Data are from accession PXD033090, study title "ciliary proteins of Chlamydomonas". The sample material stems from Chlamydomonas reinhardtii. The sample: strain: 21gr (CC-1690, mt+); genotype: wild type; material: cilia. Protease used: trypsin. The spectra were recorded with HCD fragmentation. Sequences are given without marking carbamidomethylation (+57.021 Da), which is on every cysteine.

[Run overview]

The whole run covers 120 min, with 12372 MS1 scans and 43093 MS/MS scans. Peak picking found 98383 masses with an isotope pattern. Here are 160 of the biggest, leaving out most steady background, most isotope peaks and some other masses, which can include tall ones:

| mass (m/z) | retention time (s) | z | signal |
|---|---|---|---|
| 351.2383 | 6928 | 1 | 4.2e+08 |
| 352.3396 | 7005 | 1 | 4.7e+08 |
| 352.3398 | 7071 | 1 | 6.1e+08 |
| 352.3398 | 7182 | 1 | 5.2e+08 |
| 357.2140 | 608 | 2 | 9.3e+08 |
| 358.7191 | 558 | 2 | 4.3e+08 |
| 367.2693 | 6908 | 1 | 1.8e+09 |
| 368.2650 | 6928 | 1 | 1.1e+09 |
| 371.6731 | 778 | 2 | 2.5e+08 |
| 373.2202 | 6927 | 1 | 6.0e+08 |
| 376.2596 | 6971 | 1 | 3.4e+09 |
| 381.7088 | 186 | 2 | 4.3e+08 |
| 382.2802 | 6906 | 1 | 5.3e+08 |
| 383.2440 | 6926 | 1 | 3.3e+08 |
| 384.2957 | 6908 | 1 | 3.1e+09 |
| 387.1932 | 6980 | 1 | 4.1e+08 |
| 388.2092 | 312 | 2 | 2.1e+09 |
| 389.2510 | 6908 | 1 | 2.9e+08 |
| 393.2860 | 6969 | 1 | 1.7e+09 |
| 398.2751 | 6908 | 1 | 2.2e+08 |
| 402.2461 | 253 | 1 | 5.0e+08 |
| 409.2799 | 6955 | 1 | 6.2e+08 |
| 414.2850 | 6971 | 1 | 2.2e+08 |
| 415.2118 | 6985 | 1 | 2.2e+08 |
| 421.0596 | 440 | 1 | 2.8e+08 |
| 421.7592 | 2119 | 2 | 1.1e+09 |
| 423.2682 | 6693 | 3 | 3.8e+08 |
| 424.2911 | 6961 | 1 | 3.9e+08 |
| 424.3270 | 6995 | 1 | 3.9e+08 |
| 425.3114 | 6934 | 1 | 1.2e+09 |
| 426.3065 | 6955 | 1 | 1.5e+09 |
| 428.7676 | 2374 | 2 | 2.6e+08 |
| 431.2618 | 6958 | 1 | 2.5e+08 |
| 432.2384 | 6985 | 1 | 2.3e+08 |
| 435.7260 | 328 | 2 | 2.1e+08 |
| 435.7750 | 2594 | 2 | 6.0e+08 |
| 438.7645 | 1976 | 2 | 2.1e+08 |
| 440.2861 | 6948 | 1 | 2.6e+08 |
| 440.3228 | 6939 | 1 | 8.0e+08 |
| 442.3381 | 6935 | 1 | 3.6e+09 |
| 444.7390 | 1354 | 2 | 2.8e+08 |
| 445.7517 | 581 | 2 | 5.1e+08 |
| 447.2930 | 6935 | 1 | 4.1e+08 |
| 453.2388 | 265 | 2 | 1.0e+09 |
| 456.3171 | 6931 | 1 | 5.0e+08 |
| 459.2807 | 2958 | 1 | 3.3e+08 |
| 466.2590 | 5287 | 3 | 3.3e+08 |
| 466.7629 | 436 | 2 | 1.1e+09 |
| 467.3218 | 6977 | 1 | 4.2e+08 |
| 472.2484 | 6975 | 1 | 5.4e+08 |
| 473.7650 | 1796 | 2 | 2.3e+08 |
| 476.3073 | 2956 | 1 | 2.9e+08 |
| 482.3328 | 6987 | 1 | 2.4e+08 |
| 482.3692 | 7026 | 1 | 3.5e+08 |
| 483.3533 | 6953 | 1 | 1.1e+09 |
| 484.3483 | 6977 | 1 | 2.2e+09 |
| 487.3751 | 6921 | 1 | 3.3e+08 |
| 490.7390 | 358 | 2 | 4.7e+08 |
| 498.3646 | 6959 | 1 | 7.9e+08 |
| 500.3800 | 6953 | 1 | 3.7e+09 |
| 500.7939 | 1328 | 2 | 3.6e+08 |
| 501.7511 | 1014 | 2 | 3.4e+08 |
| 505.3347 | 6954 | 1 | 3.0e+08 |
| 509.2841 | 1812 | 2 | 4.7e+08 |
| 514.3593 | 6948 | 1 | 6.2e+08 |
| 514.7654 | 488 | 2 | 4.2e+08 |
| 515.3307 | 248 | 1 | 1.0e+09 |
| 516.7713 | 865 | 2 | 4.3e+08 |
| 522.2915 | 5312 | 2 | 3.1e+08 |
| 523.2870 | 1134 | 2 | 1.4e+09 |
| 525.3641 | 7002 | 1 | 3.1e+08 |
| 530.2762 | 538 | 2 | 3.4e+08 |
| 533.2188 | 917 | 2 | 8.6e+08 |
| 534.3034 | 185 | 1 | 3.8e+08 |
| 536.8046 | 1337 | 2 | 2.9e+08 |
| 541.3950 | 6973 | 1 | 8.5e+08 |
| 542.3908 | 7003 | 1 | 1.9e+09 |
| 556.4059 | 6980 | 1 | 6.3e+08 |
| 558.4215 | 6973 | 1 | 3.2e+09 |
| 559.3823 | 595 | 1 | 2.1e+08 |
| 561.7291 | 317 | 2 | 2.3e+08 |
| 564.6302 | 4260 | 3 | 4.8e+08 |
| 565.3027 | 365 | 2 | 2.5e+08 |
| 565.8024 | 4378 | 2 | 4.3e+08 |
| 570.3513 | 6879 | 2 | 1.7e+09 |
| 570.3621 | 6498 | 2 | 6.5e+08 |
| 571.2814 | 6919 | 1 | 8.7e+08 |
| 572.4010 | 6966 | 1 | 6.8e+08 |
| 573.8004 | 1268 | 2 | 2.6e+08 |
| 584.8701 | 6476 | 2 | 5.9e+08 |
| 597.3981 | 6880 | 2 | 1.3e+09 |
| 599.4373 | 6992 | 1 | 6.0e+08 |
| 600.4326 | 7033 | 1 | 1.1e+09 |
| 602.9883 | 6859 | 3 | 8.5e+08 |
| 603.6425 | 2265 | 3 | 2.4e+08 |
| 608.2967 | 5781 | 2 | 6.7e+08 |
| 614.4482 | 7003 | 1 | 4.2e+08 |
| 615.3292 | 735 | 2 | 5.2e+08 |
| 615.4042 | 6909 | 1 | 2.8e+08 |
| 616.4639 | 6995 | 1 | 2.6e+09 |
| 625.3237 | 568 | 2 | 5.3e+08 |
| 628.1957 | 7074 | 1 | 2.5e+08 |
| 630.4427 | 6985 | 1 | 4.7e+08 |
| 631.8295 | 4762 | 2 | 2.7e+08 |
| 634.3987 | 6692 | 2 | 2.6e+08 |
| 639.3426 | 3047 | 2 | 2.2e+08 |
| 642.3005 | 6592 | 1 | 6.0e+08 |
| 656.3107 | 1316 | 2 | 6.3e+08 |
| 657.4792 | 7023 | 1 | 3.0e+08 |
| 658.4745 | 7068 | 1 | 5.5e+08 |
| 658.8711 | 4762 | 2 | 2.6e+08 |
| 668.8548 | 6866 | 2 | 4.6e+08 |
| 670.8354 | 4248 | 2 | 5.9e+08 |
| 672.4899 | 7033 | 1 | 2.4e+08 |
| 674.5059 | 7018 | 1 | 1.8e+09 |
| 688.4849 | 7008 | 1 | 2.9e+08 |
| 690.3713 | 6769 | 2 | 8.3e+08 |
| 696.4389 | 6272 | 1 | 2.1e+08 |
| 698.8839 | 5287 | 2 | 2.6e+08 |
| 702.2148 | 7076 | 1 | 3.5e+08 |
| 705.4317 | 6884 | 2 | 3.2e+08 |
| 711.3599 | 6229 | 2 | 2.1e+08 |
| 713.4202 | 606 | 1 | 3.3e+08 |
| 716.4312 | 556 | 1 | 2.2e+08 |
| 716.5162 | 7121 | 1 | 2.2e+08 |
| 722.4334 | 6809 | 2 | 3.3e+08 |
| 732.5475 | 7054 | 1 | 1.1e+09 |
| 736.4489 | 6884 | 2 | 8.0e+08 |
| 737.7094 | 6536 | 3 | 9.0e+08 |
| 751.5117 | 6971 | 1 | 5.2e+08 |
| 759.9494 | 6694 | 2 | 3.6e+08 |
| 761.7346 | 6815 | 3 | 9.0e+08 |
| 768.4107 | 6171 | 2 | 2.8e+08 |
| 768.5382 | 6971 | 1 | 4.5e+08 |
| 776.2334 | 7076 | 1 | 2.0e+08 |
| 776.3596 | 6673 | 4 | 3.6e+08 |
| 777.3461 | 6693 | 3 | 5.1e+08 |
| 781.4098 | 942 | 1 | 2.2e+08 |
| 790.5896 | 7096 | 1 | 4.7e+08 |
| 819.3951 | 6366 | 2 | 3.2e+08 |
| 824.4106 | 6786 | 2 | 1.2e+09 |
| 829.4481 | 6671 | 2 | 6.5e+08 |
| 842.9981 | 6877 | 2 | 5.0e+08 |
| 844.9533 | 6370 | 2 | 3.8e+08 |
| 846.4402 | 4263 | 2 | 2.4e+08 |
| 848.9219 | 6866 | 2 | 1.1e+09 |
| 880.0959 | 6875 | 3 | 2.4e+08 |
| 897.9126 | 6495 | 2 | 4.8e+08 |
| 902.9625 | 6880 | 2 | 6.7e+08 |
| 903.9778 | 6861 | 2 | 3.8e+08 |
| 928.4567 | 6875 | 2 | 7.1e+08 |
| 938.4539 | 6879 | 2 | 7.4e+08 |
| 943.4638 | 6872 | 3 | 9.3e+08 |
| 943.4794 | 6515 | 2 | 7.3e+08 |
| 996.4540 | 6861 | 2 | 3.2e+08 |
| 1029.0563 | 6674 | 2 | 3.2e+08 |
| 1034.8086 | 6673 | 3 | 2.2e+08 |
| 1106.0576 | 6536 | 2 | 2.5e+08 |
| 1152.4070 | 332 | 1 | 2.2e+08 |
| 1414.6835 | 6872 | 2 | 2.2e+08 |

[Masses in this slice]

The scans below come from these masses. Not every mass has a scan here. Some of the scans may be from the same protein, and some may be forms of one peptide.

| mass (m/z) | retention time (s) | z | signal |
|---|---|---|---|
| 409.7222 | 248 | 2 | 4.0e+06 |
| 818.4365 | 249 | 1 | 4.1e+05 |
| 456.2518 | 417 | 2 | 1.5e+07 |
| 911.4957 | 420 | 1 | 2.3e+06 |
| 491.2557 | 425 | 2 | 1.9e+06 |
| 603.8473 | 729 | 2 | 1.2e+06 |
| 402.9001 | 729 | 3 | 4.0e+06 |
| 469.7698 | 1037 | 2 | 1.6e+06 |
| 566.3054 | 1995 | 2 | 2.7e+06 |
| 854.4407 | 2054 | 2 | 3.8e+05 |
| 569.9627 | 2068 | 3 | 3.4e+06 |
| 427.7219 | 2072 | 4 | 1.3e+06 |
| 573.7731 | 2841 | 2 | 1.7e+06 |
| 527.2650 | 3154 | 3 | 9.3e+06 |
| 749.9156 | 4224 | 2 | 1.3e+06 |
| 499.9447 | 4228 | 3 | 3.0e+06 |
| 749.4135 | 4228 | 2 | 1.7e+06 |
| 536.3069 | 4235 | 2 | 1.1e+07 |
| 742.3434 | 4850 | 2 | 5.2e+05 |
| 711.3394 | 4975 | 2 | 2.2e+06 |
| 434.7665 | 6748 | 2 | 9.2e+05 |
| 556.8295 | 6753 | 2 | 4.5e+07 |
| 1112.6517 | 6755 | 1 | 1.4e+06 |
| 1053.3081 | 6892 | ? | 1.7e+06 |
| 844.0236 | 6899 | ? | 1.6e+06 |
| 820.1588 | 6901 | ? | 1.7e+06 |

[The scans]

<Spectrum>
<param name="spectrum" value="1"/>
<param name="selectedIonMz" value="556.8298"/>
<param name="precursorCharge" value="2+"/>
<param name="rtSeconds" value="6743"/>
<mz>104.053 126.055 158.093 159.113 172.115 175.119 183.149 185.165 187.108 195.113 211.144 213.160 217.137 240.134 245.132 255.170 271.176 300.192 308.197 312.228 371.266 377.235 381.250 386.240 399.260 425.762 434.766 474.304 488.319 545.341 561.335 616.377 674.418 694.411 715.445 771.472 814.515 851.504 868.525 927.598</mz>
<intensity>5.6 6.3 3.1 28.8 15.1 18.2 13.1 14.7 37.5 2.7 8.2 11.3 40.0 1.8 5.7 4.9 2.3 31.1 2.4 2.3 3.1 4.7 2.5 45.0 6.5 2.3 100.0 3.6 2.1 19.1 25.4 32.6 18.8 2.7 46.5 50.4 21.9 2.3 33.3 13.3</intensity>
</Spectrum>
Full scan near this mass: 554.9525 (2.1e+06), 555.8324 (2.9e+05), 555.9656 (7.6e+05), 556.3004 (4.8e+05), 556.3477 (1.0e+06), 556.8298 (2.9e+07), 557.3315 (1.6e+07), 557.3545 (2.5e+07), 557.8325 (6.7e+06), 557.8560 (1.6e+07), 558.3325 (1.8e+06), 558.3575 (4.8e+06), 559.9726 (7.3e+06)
Candidates, best first:
* MIPPLSSLVR	confident, 98%
Protein: 28 kDa inner dynein arm light chain, axonemal (IDA4, Q39604)
Fragment annotation:
104.053 → imm M
158.093 → y1-NH3
175.119 → y1
183.149 → IP-CO internal
185.165 → LV-CO internal
195.113 → PP internal
211.144 → IP internal
213.160 → LV internal
217.137 → a2
245.132 → b2
308.197 → IPP internal
377.235 → y7-H2O 2+
386.240 → y7 2+
425.762 → y8-H2O 2+
434.766 → y8 2+
474.304 → y4
561.335 → y5
674.418 → y6
771.472 → y7
851.504 → y8-NH3
868.525 → y8
Looks chimeric with: SVLVVAGSLLR [z=2] - b2 187.108, b3 300.192, b4 399.260, y4 488.319, y5 545.341, y6 616.377, y7 715.445, y8 814.515, y9 927.598

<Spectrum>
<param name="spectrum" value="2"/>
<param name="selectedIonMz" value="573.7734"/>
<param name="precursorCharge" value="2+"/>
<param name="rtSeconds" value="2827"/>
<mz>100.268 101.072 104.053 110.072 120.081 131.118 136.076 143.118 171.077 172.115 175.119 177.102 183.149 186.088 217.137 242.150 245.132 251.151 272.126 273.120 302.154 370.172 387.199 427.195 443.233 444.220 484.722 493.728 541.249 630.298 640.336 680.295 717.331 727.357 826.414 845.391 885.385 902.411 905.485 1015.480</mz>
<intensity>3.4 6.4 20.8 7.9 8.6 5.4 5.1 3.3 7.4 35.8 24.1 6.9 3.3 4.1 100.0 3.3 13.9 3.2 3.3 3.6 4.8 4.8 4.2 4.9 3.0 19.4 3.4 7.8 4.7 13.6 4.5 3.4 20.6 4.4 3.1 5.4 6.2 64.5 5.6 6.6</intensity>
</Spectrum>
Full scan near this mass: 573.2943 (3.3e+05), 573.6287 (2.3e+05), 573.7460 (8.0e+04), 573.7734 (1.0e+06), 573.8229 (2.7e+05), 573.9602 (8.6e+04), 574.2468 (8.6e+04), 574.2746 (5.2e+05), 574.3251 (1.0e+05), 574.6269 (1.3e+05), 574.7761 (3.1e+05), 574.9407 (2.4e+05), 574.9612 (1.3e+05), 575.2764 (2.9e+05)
Candidates, best first:
* MIGQSWGPDR	confident, 99%
Protein: Uncharacterized protein (CHLRE_12g496100v5, A8JGP1)
Fragment annotation:
101.072 → imm Q
104.053 → imm M
175.119 → y1
186.088 → GQ internal
217.137 → a2
245.132 → b2
273.120 → y2-NH3
302.154 → b3
370.172 → y3-NH3
387.199 → y3
427.195 → y4-NH3
444.220 → y4
630.298 → y5
717.331 → y6
845.391 → y7
885.385 → y8-NH3
902.411 → y8

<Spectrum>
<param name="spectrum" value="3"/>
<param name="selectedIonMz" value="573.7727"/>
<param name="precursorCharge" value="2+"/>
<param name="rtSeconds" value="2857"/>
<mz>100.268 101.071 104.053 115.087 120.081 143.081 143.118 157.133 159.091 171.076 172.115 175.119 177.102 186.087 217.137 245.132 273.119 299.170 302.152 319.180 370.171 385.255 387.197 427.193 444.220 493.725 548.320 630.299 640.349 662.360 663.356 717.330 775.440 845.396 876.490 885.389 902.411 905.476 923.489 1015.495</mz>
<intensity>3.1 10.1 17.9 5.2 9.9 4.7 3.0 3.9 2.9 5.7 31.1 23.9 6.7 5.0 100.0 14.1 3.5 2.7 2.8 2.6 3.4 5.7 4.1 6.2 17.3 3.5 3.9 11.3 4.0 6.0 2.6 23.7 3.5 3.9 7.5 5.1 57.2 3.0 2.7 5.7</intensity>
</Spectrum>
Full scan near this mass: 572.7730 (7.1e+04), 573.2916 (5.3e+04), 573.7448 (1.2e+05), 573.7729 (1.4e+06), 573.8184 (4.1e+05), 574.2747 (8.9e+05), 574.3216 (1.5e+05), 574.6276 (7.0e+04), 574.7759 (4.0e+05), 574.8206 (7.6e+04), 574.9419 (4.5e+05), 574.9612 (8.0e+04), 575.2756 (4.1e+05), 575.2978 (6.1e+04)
Same precursor as scan 2. Recurring here: scan 2's b3, y1, y3, y4, y5, y6, y7 and y8.
Candidates, best first:
* MIGQSWGPDR	confident, 99%
Protein: Uncharacterized protein (CHLRE_12g496100v5, A8JGP1)
Fragment annotation:
101.071 → imm Q
104.053 → imm M
159.091 → imm W
175.119 → y1
186.087 → GQ internal
217.137 → a2
245.132 → b2
273.119 → y2-NH3
299.170 → IGQ internal
302.152 → b3
370.171 → y3-NH3
387.197 → y3
427.193 → y4-NH3
444.220 → y4
630.299 → y5
717.330 → y6
845.396 → y7
885.389 → y8-NH3
902.411 → y8
1015.495 → y9
Looks chimeric with: AAQTLNYPLR [z=2] - b2 143.081, y3 385.255, y4 548.320, y5 662.360, y6 775.440, y7 876.490

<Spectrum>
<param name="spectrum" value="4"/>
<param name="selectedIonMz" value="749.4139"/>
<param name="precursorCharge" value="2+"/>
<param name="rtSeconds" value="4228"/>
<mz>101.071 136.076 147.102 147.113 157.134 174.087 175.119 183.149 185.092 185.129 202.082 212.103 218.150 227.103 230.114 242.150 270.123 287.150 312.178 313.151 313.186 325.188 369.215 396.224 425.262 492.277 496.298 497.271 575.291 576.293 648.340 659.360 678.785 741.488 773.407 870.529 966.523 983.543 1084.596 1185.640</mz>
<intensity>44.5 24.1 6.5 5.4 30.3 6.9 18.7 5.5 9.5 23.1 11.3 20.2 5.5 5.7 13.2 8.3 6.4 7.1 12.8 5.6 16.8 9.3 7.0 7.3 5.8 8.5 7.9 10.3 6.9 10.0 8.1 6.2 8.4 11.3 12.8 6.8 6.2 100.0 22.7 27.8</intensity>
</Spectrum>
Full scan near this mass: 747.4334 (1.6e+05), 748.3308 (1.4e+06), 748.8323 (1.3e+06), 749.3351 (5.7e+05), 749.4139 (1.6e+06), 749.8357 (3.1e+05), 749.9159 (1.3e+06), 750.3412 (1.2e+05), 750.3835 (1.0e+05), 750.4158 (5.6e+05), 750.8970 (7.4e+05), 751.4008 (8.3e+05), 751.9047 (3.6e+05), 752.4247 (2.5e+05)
Candidates, best first:
* ALQTTPINYAIHR	confident, 99%
Protein: Uncharacterized protein (CHLRE_12g496100v5, A8JGP1)
Fragment annotation:
101.071 → imm Q
136.076 → imm Y
157.134 → a2
175.119 → y1
185.129 → b2
212.103 → QT-H2O internal
230.114 → QT internal
242.150 → LQ internal
312.178 → y2
313.186 → b3
325.188 → PIN internal
396.224 → b4-H2O
425.262 → y3
492.277 → y8 2+
496.298 → y4
497.271 → b5-H2O
648.340 → y11-H2O 2+
659.360 → y5
773.407 → y6
966.523 → y8-NH3
983.543 → y8
1084.596 → y9
1185.640 → y10

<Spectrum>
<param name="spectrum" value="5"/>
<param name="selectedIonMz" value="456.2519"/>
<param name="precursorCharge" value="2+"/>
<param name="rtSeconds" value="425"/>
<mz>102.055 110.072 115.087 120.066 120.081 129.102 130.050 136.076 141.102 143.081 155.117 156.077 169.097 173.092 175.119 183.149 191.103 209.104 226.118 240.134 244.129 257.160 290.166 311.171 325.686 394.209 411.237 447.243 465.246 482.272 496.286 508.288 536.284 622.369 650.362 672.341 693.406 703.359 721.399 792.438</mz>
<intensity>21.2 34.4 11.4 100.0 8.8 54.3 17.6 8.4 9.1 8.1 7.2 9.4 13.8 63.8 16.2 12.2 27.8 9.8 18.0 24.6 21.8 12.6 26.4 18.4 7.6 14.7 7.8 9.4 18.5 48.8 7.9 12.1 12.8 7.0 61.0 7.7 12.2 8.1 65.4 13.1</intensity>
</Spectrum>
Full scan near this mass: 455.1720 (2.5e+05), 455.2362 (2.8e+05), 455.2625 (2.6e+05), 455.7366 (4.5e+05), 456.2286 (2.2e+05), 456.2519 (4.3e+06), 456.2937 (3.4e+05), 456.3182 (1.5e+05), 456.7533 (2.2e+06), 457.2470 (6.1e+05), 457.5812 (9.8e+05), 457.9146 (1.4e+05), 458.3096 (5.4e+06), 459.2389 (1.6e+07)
Candidates, best first:
* KGAPGAPAAAT	confident, 99%
Protein: 28 kDa inner dynein arm light chain, axonemal (IDA4, Q39604)
Fragment annotation:
102.055 → y1-H2O
115.087 → AA-CO internal
120.066 → y1
143.081 → AA internal
169.097 → b2-NH3
173.092 → y2-H2O
191.103 → y2
226.118 → GAP internal
240.134 → b3-NH3
244.129 → y3-H2O
257.160 → b3
290.166 → b7 2+
311.171 → APAA internal
325.686 → b8 2+
394.209 → b5-NH3
411.237 → b5
447.243 → precursor-H2O 2+
465.246 → b6-NH3
482.272 → b6
622.369 → a8
650.362 → b8
693.406 → a9
721.399 → b9
792.438 → b10

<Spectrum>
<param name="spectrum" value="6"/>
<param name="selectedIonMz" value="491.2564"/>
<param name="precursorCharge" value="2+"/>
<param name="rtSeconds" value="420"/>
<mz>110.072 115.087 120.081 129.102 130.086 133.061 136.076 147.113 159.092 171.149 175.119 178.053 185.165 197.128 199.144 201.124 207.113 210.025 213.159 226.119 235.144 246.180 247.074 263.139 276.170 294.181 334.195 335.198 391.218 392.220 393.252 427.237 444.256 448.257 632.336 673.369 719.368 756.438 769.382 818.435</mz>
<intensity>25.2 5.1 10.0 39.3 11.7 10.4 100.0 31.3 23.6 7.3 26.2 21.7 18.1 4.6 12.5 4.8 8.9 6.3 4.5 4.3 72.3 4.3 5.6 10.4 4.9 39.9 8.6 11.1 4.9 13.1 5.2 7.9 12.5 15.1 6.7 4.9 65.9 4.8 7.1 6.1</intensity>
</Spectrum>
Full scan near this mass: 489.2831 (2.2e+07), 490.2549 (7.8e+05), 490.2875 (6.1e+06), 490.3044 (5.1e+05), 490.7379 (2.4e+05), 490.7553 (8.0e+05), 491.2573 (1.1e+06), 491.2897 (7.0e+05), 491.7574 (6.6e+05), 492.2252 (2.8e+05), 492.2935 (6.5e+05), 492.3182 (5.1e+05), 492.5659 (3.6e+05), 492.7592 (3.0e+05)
Candidates, best first:
* YVSSTPATR	confident, 99%
Protein: 28 kDa inner dynein arm light chain, axonemal (IDA4, Q39604)
Fragment annotation:
136.076 → imm Y
175.119 → y1
235.144 → a2
263.139 → b2
276.170 → y2
444.256 → y4
632.336 → y6
719.368 → y7
818.435 → y8

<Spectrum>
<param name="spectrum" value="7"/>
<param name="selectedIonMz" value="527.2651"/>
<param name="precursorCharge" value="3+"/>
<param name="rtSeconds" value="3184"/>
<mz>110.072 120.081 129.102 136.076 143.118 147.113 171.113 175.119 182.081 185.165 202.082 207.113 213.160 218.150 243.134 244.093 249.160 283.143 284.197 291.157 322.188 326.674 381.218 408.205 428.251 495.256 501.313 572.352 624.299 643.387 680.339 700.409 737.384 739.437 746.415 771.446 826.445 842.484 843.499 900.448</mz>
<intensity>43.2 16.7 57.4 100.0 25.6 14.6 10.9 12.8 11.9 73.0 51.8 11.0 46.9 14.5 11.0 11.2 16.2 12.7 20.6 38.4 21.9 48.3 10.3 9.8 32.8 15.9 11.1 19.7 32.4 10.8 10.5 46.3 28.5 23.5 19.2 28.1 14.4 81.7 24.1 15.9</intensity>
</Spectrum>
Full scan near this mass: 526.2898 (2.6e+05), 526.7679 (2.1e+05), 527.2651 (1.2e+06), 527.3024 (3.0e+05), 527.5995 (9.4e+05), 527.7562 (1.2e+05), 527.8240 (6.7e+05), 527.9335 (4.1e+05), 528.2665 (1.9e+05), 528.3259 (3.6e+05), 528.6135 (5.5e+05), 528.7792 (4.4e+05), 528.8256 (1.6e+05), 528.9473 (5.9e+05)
Candidates, best first:
* HKDEVAYLENYAK	confident, 99%
Protein: 28 kDa inner dynein arm light chain, axonemal (IDA4, Q39604)
Fragment annotation:
110.072 → imm H
129.102 → y1-H2O
136.076 → imm Y
147.113 → y1
218.150 → y2
381.218 → y3
495.256 → y4
624.299 → y5
680.339 → b6
737.384 → y6
900.448 → y7
Looks chimeric with: LVAAGAAALAAR [z=2] - y1 175.119, b2 213.160, b3 284.197, y5 501.313, y6 572.352, y7 643.387, y8 700.409, y9 771.446, y10 842.484

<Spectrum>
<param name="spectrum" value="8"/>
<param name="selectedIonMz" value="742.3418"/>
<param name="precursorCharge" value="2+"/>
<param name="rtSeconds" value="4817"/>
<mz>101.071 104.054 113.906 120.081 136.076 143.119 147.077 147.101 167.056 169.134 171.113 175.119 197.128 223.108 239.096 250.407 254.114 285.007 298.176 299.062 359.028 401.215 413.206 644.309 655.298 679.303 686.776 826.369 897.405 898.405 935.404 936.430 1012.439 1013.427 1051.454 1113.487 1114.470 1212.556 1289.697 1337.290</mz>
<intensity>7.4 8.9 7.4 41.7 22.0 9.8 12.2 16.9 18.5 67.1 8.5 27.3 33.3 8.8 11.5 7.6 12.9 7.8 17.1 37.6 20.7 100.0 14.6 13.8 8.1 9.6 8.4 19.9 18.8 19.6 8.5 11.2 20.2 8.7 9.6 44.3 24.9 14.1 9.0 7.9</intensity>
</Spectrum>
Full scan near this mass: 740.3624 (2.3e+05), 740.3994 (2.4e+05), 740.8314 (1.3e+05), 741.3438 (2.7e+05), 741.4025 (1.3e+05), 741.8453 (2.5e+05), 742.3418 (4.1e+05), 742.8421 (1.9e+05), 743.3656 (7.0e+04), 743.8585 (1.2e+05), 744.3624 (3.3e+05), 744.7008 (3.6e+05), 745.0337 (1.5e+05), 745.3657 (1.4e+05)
Candidates, best first:
* SSPVTDAFYDPER	confident, 99%
Protein: Uncharacterized protein (CHLRE_12g496100v5, A8JGP1)
Fragment annotation:
120.081 → imm F
136.076 → imm Y
147.077 → a2
169.134 → PV-CO internal
175.119 → y1
197.128 → PV internal
254.114 → b3-H2O
298.176 → PVT internal
401.215 → y3
413.206 → PVTD internal
655.298 → y11 2+
679.303 → y5
826.369 → y6
897.405 → y7
898.405 → y7 13C
1012.439 → y8
1113.487 → y9
1212.556 → y10

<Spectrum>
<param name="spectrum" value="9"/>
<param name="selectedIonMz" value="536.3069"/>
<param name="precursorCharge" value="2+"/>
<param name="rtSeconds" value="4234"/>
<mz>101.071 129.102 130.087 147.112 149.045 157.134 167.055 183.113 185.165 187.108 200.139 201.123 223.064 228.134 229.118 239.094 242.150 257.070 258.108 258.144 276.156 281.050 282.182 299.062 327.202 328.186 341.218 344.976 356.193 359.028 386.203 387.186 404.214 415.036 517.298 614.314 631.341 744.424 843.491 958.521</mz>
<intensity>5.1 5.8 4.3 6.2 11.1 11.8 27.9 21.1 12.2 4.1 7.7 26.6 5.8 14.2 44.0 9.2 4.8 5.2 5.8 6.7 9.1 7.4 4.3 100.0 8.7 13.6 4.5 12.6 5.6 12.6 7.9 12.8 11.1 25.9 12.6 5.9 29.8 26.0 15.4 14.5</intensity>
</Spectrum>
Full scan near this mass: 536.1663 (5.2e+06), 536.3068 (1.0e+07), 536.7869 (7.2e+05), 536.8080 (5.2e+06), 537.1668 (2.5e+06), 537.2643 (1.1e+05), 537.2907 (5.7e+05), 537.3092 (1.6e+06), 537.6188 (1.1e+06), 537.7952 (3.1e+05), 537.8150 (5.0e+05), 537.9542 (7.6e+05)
Candidates, best first:
* LDVINLQEK	confident, 99%
Protein: 28 kDa inner dynein arm light chain, axonemal (IDA4, Q39604)
Fragment annotation:
101.071 → imm Q
129.102 → y1-H2O
130.087 → y1-NH3
147.112 → y1
200.139 → IN-CO internal
201.123 → a2
228.134 → IN internal
229.118 → b2
242.150 → LQ internal
258.108 → QE internal
258.144 → y2-H2O
276.156 → y2
327.202 → VIN internal
328.186 → b3
341.218 → INL internal
356.193 → NLQ internal
386.203 → y3-H2O
387.186 → y3-NH3
404.214 → y3
517.298 → y4
614.314 → y5-NH3
631.341 → y5
744.424 → y6
843.491 → y7
958.521 → y8

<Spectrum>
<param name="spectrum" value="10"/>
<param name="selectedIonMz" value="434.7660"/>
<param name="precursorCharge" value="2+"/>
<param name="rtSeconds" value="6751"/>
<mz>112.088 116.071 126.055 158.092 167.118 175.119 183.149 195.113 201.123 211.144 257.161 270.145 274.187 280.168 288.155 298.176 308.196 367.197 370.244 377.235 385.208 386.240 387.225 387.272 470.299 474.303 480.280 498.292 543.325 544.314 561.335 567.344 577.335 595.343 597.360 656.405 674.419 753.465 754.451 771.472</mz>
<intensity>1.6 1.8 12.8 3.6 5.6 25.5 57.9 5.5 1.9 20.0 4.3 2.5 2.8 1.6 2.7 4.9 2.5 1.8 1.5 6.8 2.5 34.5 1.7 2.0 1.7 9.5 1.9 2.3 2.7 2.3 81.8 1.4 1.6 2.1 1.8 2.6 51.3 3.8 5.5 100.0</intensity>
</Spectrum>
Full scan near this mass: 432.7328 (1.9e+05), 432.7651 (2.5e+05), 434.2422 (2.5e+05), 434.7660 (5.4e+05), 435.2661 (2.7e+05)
Compared with scan 1, the neutral mass is about 244.13 Da lighter. Recurring here: that scan's y1, y4, y5, y6, y7 and y7 2+.
Candidates, best first:
* PPLSSLVR	confident, 99%
Protein: 28 kDa inner dynein arm light chain, axonemal (IDA4, Q39604)
Fragment annotation:
112.088 → imm R-NH3
158.092 → y1-NH3
167.118 → a2
175.119 → y1
183.149 → PL-CO internal
195.113 → b2
201.123 → LS internal
211.144 → PL internal
257.161 → y2-NH3
270.145 → LSS-H2O internal
274.187 → y2
280.168 → PLS-H2O internal
288.155 → LSS internal
298.176 → PLS internal
308.196 → b3
370.244 → y3-NH3
377.235 → y7-H2O 2+
385.208 → PLSS internal
386.240 → y7 2+
387.225 → SSLV internal
387.272 → y3
474.303 → y4
498.292 → PLSSL internal
543.325 → y5-H2O
544.314 → y5-NH3
561.335 → y5
577.335 → b6-H2O
595.343 → b6
597.360 → PLSSLV internal
656.405 → y6-H2O
674.419 → y6
753.465 → y7-H2O
754.451 → y7-NH3
771.472 → y7

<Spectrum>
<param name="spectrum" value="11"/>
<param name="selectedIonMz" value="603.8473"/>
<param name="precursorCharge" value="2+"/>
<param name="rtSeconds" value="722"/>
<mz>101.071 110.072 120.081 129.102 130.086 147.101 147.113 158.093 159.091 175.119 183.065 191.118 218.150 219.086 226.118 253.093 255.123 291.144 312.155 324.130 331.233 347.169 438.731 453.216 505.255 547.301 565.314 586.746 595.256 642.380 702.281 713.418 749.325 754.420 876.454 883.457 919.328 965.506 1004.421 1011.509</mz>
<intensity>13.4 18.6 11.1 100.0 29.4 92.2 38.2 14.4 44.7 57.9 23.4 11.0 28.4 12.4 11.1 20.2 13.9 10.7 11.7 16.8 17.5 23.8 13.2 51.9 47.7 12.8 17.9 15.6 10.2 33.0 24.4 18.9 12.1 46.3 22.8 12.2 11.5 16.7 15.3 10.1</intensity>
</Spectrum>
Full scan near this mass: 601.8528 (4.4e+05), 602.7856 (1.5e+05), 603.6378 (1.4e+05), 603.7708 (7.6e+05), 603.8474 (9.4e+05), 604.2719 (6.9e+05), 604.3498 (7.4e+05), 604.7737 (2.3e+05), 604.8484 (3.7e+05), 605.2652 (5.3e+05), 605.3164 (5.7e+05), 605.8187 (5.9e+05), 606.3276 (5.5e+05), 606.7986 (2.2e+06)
Candidates, best first:
* LKDHAPVDIAK	confident, 99%
Protein: Uncharacterized protein (CHLRE_12g496100v5, A8JGP1)
Fragment annotation:
110.072 → imm H
129.102 → y1-H2O
130.086 → y1-NH3
147.113 → y1
218.150 → y2
312.155 → PVD internal
324.130 → DHA internal
331.233 → y3
438.731 → b8 2+
547.301 → y10 2+
565.314 → b5
642.380 → y6
713.418 → y7
876.454 → b8
965.506 → y9

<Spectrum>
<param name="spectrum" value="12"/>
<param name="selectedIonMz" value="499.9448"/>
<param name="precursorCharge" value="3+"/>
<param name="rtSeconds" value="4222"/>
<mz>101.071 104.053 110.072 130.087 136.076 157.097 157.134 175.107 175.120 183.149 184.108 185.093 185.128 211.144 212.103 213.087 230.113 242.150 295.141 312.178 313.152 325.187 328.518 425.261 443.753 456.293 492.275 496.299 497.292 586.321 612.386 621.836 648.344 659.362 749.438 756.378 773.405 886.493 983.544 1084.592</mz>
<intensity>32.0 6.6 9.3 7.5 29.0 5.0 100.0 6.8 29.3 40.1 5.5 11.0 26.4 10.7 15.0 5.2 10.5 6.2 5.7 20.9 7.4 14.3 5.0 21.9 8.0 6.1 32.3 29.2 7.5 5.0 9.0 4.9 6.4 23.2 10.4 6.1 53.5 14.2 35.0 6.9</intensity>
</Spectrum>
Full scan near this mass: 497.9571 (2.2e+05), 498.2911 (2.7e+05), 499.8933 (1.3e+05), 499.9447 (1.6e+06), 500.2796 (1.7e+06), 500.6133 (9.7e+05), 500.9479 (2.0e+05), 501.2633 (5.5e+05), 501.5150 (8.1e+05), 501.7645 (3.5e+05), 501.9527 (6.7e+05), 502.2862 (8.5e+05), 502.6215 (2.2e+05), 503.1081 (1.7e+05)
The same neutral mass as scan 4, at another charge and at about the same time. Recurring here: scan 4's y2, y3, y4, y5, y6, y8, y8 2+ and y9.
Candidates, best first:
* ALQTTPINYAIHR	confident, 99%
Protein: Uncharacterized protein (CHLRE_12g496100v5, A8JGP1)
Fragment annotation:
101.071 → imm Q
110.072 → imm H
136.076 → imm Y
157.134 → a2
175.120 → y1
183.149 → PI-CO internal
185.128 → b2
211.144 → PI internal
212.103 → QT-H2O internal
230.113 → QT internal
242.150 → LQ internal
312.178 → y2
325.187 → PIN internal
425.261 → y3
443.753 → y7 2+
492.275 → y8 2+
496.299 → y4
648.344 → y11-H2O 2+
659.362 → y5
756.378 → y6-NH3
773.405 → y6
886.493 → y7
983.544 → y8
1084.592 → y9

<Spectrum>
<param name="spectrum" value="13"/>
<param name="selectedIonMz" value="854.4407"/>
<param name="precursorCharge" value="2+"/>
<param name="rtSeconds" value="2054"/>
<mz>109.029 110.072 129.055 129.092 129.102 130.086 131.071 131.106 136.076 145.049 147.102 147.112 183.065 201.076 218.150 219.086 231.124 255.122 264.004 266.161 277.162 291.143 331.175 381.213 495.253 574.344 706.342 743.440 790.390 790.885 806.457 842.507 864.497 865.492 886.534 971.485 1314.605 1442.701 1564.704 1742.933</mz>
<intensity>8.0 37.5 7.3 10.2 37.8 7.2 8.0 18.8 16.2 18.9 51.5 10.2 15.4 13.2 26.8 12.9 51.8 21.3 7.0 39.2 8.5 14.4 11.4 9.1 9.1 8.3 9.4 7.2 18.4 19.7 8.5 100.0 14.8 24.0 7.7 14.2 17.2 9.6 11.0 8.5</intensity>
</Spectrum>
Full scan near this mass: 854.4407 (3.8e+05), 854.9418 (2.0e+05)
Relative to scan 7, the neutral mass is about 128.09 Da heavier. Recurring here: scan 7's y1, y2, y3 and y4.
Candidates, best first:
* KHKDEVAYLENYAK	confident, 99%
Protein: 28 kDa inner dynein arm light chain, axonemal (IDA4, Q39604)
Fragment annotation:
110.072 → imm H
129.102 → y1-H2O
130.086 → y1-NH3
136.076 → imm Y
147.112 → y1
218.150 → y2
266.161 → b2
381.213 → y3
495.253 → y4
790.390 → y13 2+
790.885 → y13 2+ 13C
971.485 → b8
1314.605 → y11
1442.701 → y12

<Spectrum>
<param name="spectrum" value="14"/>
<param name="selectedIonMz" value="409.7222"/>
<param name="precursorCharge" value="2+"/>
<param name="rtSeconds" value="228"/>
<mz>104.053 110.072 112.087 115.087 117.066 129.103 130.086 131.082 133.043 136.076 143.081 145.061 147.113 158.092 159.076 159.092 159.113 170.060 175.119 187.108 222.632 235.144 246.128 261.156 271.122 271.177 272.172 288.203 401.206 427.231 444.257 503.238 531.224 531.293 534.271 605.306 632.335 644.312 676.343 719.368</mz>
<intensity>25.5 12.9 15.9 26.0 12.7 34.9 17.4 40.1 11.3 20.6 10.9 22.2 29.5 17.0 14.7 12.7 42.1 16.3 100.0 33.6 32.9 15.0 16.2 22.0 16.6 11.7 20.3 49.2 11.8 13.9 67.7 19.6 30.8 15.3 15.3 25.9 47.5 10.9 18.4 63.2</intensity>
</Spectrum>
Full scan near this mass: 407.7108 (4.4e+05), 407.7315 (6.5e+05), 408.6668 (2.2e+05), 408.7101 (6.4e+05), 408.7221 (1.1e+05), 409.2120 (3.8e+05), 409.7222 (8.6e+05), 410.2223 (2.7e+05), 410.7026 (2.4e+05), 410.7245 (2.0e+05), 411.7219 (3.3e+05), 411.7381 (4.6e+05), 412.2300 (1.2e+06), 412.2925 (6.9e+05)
Relative to scan 6, this peptide measures about 163.07 Da lighter. The peaks in common include scan 6's y1, y4, y6 and y7.
Candidates, best first:
* VSSTPATR	fairly confident, 95%
Protein: 28 kDa inner dynein arm light chain, axonemal (IDA4, Q39604)
Fragment annotation:
112.087 → imm R-NH3
158.092 → y1-NH3
159.113 → a2
175.119 → y1
187.108 → b2
222.632 → y4 2+
401.206 → precursor-NH3 2+
427.231 → y4-NH3
444.257 → y4
632.335 → y6
719.368 → y7

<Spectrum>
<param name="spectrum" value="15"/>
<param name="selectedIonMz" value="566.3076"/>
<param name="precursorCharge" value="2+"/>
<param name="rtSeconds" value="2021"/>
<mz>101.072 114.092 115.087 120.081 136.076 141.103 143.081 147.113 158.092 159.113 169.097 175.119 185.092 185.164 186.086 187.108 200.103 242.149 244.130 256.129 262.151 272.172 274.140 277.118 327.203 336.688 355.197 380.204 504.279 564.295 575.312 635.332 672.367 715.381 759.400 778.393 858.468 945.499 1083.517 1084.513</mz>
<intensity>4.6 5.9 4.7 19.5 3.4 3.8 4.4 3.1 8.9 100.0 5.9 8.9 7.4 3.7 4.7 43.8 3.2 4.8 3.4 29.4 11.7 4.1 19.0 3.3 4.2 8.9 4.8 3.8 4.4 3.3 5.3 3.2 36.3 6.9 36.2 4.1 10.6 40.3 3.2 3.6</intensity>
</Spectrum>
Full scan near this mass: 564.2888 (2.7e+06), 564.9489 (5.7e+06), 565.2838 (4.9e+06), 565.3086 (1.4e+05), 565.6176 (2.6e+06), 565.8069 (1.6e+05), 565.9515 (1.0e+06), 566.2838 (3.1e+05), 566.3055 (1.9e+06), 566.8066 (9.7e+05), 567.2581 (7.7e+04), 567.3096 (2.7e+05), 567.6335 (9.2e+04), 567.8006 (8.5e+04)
Candidates, best first:
* SVSVSPALESR	confident, 99%
Protein: Uncharacterized protein (CHLRE_12g496100v5, A8JGP1)
Fragment annotation:
158.092 → y1-NH3
159.113 → a2
169.097 → b2-H2O
175.119 → y1
185.092 → SP internal
187.108 → b2
256.129 → b3-H2O
262.151 → y2
274.140 → b3
336.688 → y6 2+
355.197 → b4-H2O
380.204 → y7 2+
504.279 → y4
575.312 → y5
672.367 → y6
759.400 → y7
858.468 → y8
945.499 → y9

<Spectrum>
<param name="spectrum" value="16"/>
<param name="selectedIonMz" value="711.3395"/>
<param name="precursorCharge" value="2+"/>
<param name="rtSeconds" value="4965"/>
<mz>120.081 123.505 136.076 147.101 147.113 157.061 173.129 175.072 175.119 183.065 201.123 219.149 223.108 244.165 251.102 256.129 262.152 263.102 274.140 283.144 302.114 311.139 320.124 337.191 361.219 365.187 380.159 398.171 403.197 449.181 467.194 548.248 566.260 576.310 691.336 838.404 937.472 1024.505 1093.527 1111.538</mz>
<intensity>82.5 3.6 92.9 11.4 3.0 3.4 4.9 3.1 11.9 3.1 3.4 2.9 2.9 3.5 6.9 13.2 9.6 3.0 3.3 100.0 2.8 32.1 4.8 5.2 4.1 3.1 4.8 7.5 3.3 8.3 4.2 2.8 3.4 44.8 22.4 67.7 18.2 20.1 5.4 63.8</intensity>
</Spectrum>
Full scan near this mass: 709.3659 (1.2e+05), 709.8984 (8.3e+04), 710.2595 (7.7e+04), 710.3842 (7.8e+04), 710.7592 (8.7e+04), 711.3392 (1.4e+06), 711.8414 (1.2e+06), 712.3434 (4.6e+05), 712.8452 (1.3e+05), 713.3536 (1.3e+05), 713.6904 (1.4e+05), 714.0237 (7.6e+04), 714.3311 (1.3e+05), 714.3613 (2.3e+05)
Candidates, best first:
* FYSSVFDSQVSR	confident, 99%
Protein: Uncharacterized protein (CHLRE_12g496100v5, A8JGP1)
Fragment annotation:
120.081 → imm F
136.076 → imm Y
157.061 → SS-H2O internal
175.072 → SS internal
175.119 → y1
223.108 → YS-CO internal
251.102 → YS internal
256.129 → SSV-H2O internal
262.152 → y2
263.102 → FD internal
274.140 → SSV internal
283.144 → a2
311.139 → b2
361.219 → y3
380.159 → b3-H2O
398.171 → b3
467.194 → b4-H2O
566.260 → b5-H2O
576.310 → y5
691.336 → y6
838.404 → y7
937.472 → y8
1024.505 → y9
1093.527 → y10-H2O
1111.538 → y10

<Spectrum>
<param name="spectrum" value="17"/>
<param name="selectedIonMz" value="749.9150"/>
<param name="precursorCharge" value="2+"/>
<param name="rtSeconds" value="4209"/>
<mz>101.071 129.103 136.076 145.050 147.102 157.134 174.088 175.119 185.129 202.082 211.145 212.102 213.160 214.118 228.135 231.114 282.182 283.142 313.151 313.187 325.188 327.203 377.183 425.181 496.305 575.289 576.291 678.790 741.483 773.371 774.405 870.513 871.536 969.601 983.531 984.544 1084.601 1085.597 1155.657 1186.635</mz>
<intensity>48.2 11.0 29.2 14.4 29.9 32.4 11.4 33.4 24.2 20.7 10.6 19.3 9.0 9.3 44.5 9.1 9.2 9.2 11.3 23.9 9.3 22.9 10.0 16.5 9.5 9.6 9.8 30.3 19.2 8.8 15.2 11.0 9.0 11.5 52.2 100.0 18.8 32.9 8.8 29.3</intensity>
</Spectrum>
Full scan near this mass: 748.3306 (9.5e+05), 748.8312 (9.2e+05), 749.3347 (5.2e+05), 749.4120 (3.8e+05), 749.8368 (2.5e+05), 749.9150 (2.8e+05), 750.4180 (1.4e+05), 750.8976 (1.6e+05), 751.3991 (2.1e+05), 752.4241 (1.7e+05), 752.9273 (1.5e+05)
Candidates, best first:
* ALQTTPINYAIHR at M+1	confident, 99%
Protein: Uncharacterized protein (CHLRE_12g496100v5, A8JGP1)
Fragment annotation:
101.071 → imm Q
136.076 → imm Y
157.134 → a2
175.119 → y1
185.129 → b2
313.187 → b3
325.188 → PIN internal
496.305 → y4
983.531 → y8
1084.601 → y9
1085.597 → y9 13C
1186.635 → b11

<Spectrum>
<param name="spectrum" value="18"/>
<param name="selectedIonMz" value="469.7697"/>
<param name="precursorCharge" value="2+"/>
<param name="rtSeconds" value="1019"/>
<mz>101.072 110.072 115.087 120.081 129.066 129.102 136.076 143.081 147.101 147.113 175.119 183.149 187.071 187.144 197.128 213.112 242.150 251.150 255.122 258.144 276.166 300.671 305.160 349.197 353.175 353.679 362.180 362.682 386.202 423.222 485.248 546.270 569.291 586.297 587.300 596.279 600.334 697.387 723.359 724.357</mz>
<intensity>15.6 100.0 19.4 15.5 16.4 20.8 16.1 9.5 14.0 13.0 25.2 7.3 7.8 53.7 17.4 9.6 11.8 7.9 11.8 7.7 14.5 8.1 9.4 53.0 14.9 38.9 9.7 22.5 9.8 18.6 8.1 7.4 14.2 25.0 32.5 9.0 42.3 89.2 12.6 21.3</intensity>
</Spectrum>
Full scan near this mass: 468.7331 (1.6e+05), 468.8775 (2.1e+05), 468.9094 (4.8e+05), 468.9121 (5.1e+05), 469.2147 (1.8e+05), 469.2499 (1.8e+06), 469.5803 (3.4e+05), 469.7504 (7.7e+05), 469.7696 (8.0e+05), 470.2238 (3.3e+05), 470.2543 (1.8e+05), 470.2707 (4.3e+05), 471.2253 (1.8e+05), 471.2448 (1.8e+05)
Candidates, best first:
* GALPPVEQK	confident, 98%
Protein: 28 kDa inner dynein arm light chain, axonemal (IDA4, Q39604)
Fragment annotation:
101.072 → a2
129.066 → b2
129.102 → y1-H2O
147.113 → y1
242.150 → b3
258.144 → y2-NH3
300.671 → y5 2+
349.197 → y6 2+
386.202 → y3-H2O
423.222 → PPVE internal
600.334 → y5
697.387 → y6

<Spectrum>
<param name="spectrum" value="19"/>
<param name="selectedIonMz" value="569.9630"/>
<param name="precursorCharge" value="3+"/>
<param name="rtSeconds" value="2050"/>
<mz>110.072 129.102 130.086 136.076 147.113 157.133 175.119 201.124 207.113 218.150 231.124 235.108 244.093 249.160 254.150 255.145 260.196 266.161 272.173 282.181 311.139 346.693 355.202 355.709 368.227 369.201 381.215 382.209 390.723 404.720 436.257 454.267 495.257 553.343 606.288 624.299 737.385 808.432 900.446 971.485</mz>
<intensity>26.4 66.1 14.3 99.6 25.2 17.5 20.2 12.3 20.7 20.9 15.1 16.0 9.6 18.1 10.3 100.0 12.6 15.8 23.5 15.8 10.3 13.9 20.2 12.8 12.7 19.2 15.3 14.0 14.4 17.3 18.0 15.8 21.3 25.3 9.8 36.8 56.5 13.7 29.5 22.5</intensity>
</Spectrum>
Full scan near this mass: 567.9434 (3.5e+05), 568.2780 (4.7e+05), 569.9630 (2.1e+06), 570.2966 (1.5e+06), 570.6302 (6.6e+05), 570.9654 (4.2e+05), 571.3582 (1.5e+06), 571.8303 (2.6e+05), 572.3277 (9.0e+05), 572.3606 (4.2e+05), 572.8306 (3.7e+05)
Same neutral mass as scan 13, at another charge and at about the same time. Shared peaks include scan 13's b2, y1, y2, y3 and y4.
Candidates, best first:
* KHKDEVAYLENYAK	confident, 99%
Protein: 28 kDa inner dynein arm light chain, axonemal (IDA4, Q39604)
Fragment annotation:
110.072 → imm H
129.102 → y1-H2O
130.086 → y1-NH3
136.076 → imm Y
147.113 → y1
201.124 → y2-NH3
207.113 → AY-CO internal
218.150 → y2
235.108 → AY internal
244.093 → EN internal
255.145 → b4 2+
266.161 → b2
369.201 → b6 2+
381.215 → y3
404.720 → b7 2+
495.257 → y4
606.288 → y5-H2O
624.299 → y5
808.432 → b7
900.446 → y7

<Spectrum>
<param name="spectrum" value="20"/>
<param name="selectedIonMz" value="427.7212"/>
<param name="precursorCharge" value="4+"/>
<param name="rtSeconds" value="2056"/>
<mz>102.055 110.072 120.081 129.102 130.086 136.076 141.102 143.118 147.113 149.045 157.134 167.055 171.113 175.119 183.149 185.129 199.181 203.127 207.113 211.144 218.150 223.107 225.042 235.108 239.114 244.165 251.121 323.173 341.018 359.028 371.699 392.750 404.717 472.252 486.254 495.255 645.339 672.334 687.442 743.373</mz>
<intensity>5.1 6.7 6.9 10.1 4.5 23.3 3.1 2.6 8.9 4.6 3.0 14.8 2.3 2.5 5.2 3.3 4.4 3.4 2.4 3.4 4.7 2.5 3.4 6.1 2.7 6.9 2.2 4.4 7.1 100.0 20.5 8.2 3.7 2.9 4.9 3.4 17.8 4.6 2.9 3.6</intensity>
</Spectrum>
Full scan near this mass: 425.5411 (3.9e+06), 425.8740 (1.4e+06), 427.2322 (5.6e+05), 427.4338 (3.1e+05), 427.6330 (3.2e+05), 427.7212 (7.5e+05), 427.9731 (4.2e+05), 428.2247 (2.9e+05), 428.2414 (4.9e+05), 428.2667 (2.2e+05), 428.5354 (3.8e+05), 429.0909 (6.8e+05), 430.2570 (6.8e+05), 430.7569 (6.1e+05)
The same neutral mass as scan 13, at another charge and at about the same time. The peaks in common include that scan's y1, y2 and y4.
Candidates, best first:
* KHKDEVAYLENYAK	fairly confident, 90%
Protein: 28 kDa inner dynein arm light chain, axonemal (IDA4, Q39604)
Fragment annotation:
102.055 → imm E
110.072 → imm H
129.102 → y1-H2O
130.086 → y1-NH3
136.076 → imm Y
147.113 → y1
218.150 → y2
404.717 → b7 2+
486.254 → b8 2+
495.255 → y4

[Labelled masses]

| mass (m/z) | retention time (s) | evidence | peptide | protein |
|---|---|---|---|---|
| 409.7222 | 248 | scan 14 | VSSTPATR | IDA4 |
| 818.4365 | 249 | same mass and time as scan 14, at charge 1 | VSSTPATR | IDA4 |
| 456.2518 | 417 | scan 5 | KGAPGAPAAAT | IDA4 |
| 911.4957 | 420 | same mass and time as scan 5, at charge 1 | KGAPGAPAAAT | IDA4 |
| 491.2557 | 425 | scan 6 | YVSSTPATR | IDA4 |
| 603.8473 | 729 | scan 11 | LKDHAPVDIAK | Uncharacterized protein (A8JGP1) |
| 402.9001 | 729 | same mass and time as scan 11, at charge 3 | LKDHAPVDIAK | Uncharacterized protein (A8JGP1) |
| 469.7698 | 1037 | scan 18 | GALPPVEQK | IDA4 |
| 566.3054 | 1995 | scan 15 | SVSVSPALESR | Uncharacterized protein (A8JGP1) |
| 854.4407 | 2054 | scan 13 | KHKDEVAYLENYAK | IDA4 |
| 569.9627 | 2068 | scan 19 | KHKDEVAYLENYAK | IDA4 |
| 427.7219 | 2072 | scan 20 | KHKDEVAYLENYAK | IDA4 |
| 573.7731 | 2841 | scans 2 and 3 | MIGQSWGPDR | Uncharacterized protein (A8JGP1) |
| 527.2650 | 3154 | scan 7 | HKDEVAYLENYAK | IDA4 |
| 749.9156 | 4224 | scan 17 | ALQTTPINYAIHR at M+1 | Uncharacterized protein (A8JGP1) |
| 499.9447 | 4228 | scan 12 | ALQTTPINYAIHR | Uncharacterized protein (A8JGP1) |
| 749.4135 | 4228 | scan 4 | ALQTTPINYAIHR | Uncharacterized protein (A8JGP1) |
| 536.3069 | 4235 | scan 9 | LDVINLQEK | IDA4 |
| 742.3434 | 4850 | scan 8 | SSPVTDAFYDPER | Uncharacterized protein (A8JGP1) |
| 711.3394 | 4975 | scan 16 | FYSSVFDSQVSR | Uncharacterized protein (A8JGP1) |
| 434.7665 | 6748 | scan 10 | PPLSSLVR | IDA4 |
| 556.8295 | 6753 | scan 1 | MIPPLSSLVR | IDA4 |
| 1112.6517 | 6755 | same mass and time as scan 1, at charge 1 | MIPPLSSLVR | IDA4 |
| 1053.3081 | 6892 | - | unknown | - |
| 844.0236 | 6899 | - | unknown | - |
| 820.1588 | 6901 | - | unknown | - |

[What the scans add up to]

- Scans 1, 5, 6, 7, 9, 10, 13, 14, 18, 19 and 20: 9 peptides of 28 kDa inner dynein arm light chain, axonemal (IDA4, Q39604). These scans cover residues 1-10, 35-43, 72-89, 215-228 and 243-253 of its 253 residues.
- Scans 2, 3, 4, 8, 11, 12, 15, 16 and 17: 6 peptides of Uncharacterized protein (CHLRE_12g496100v5, A8JGP1). These scans cover residues 76-87, 93-129, 206-216 and 237-246 of its 281 residues.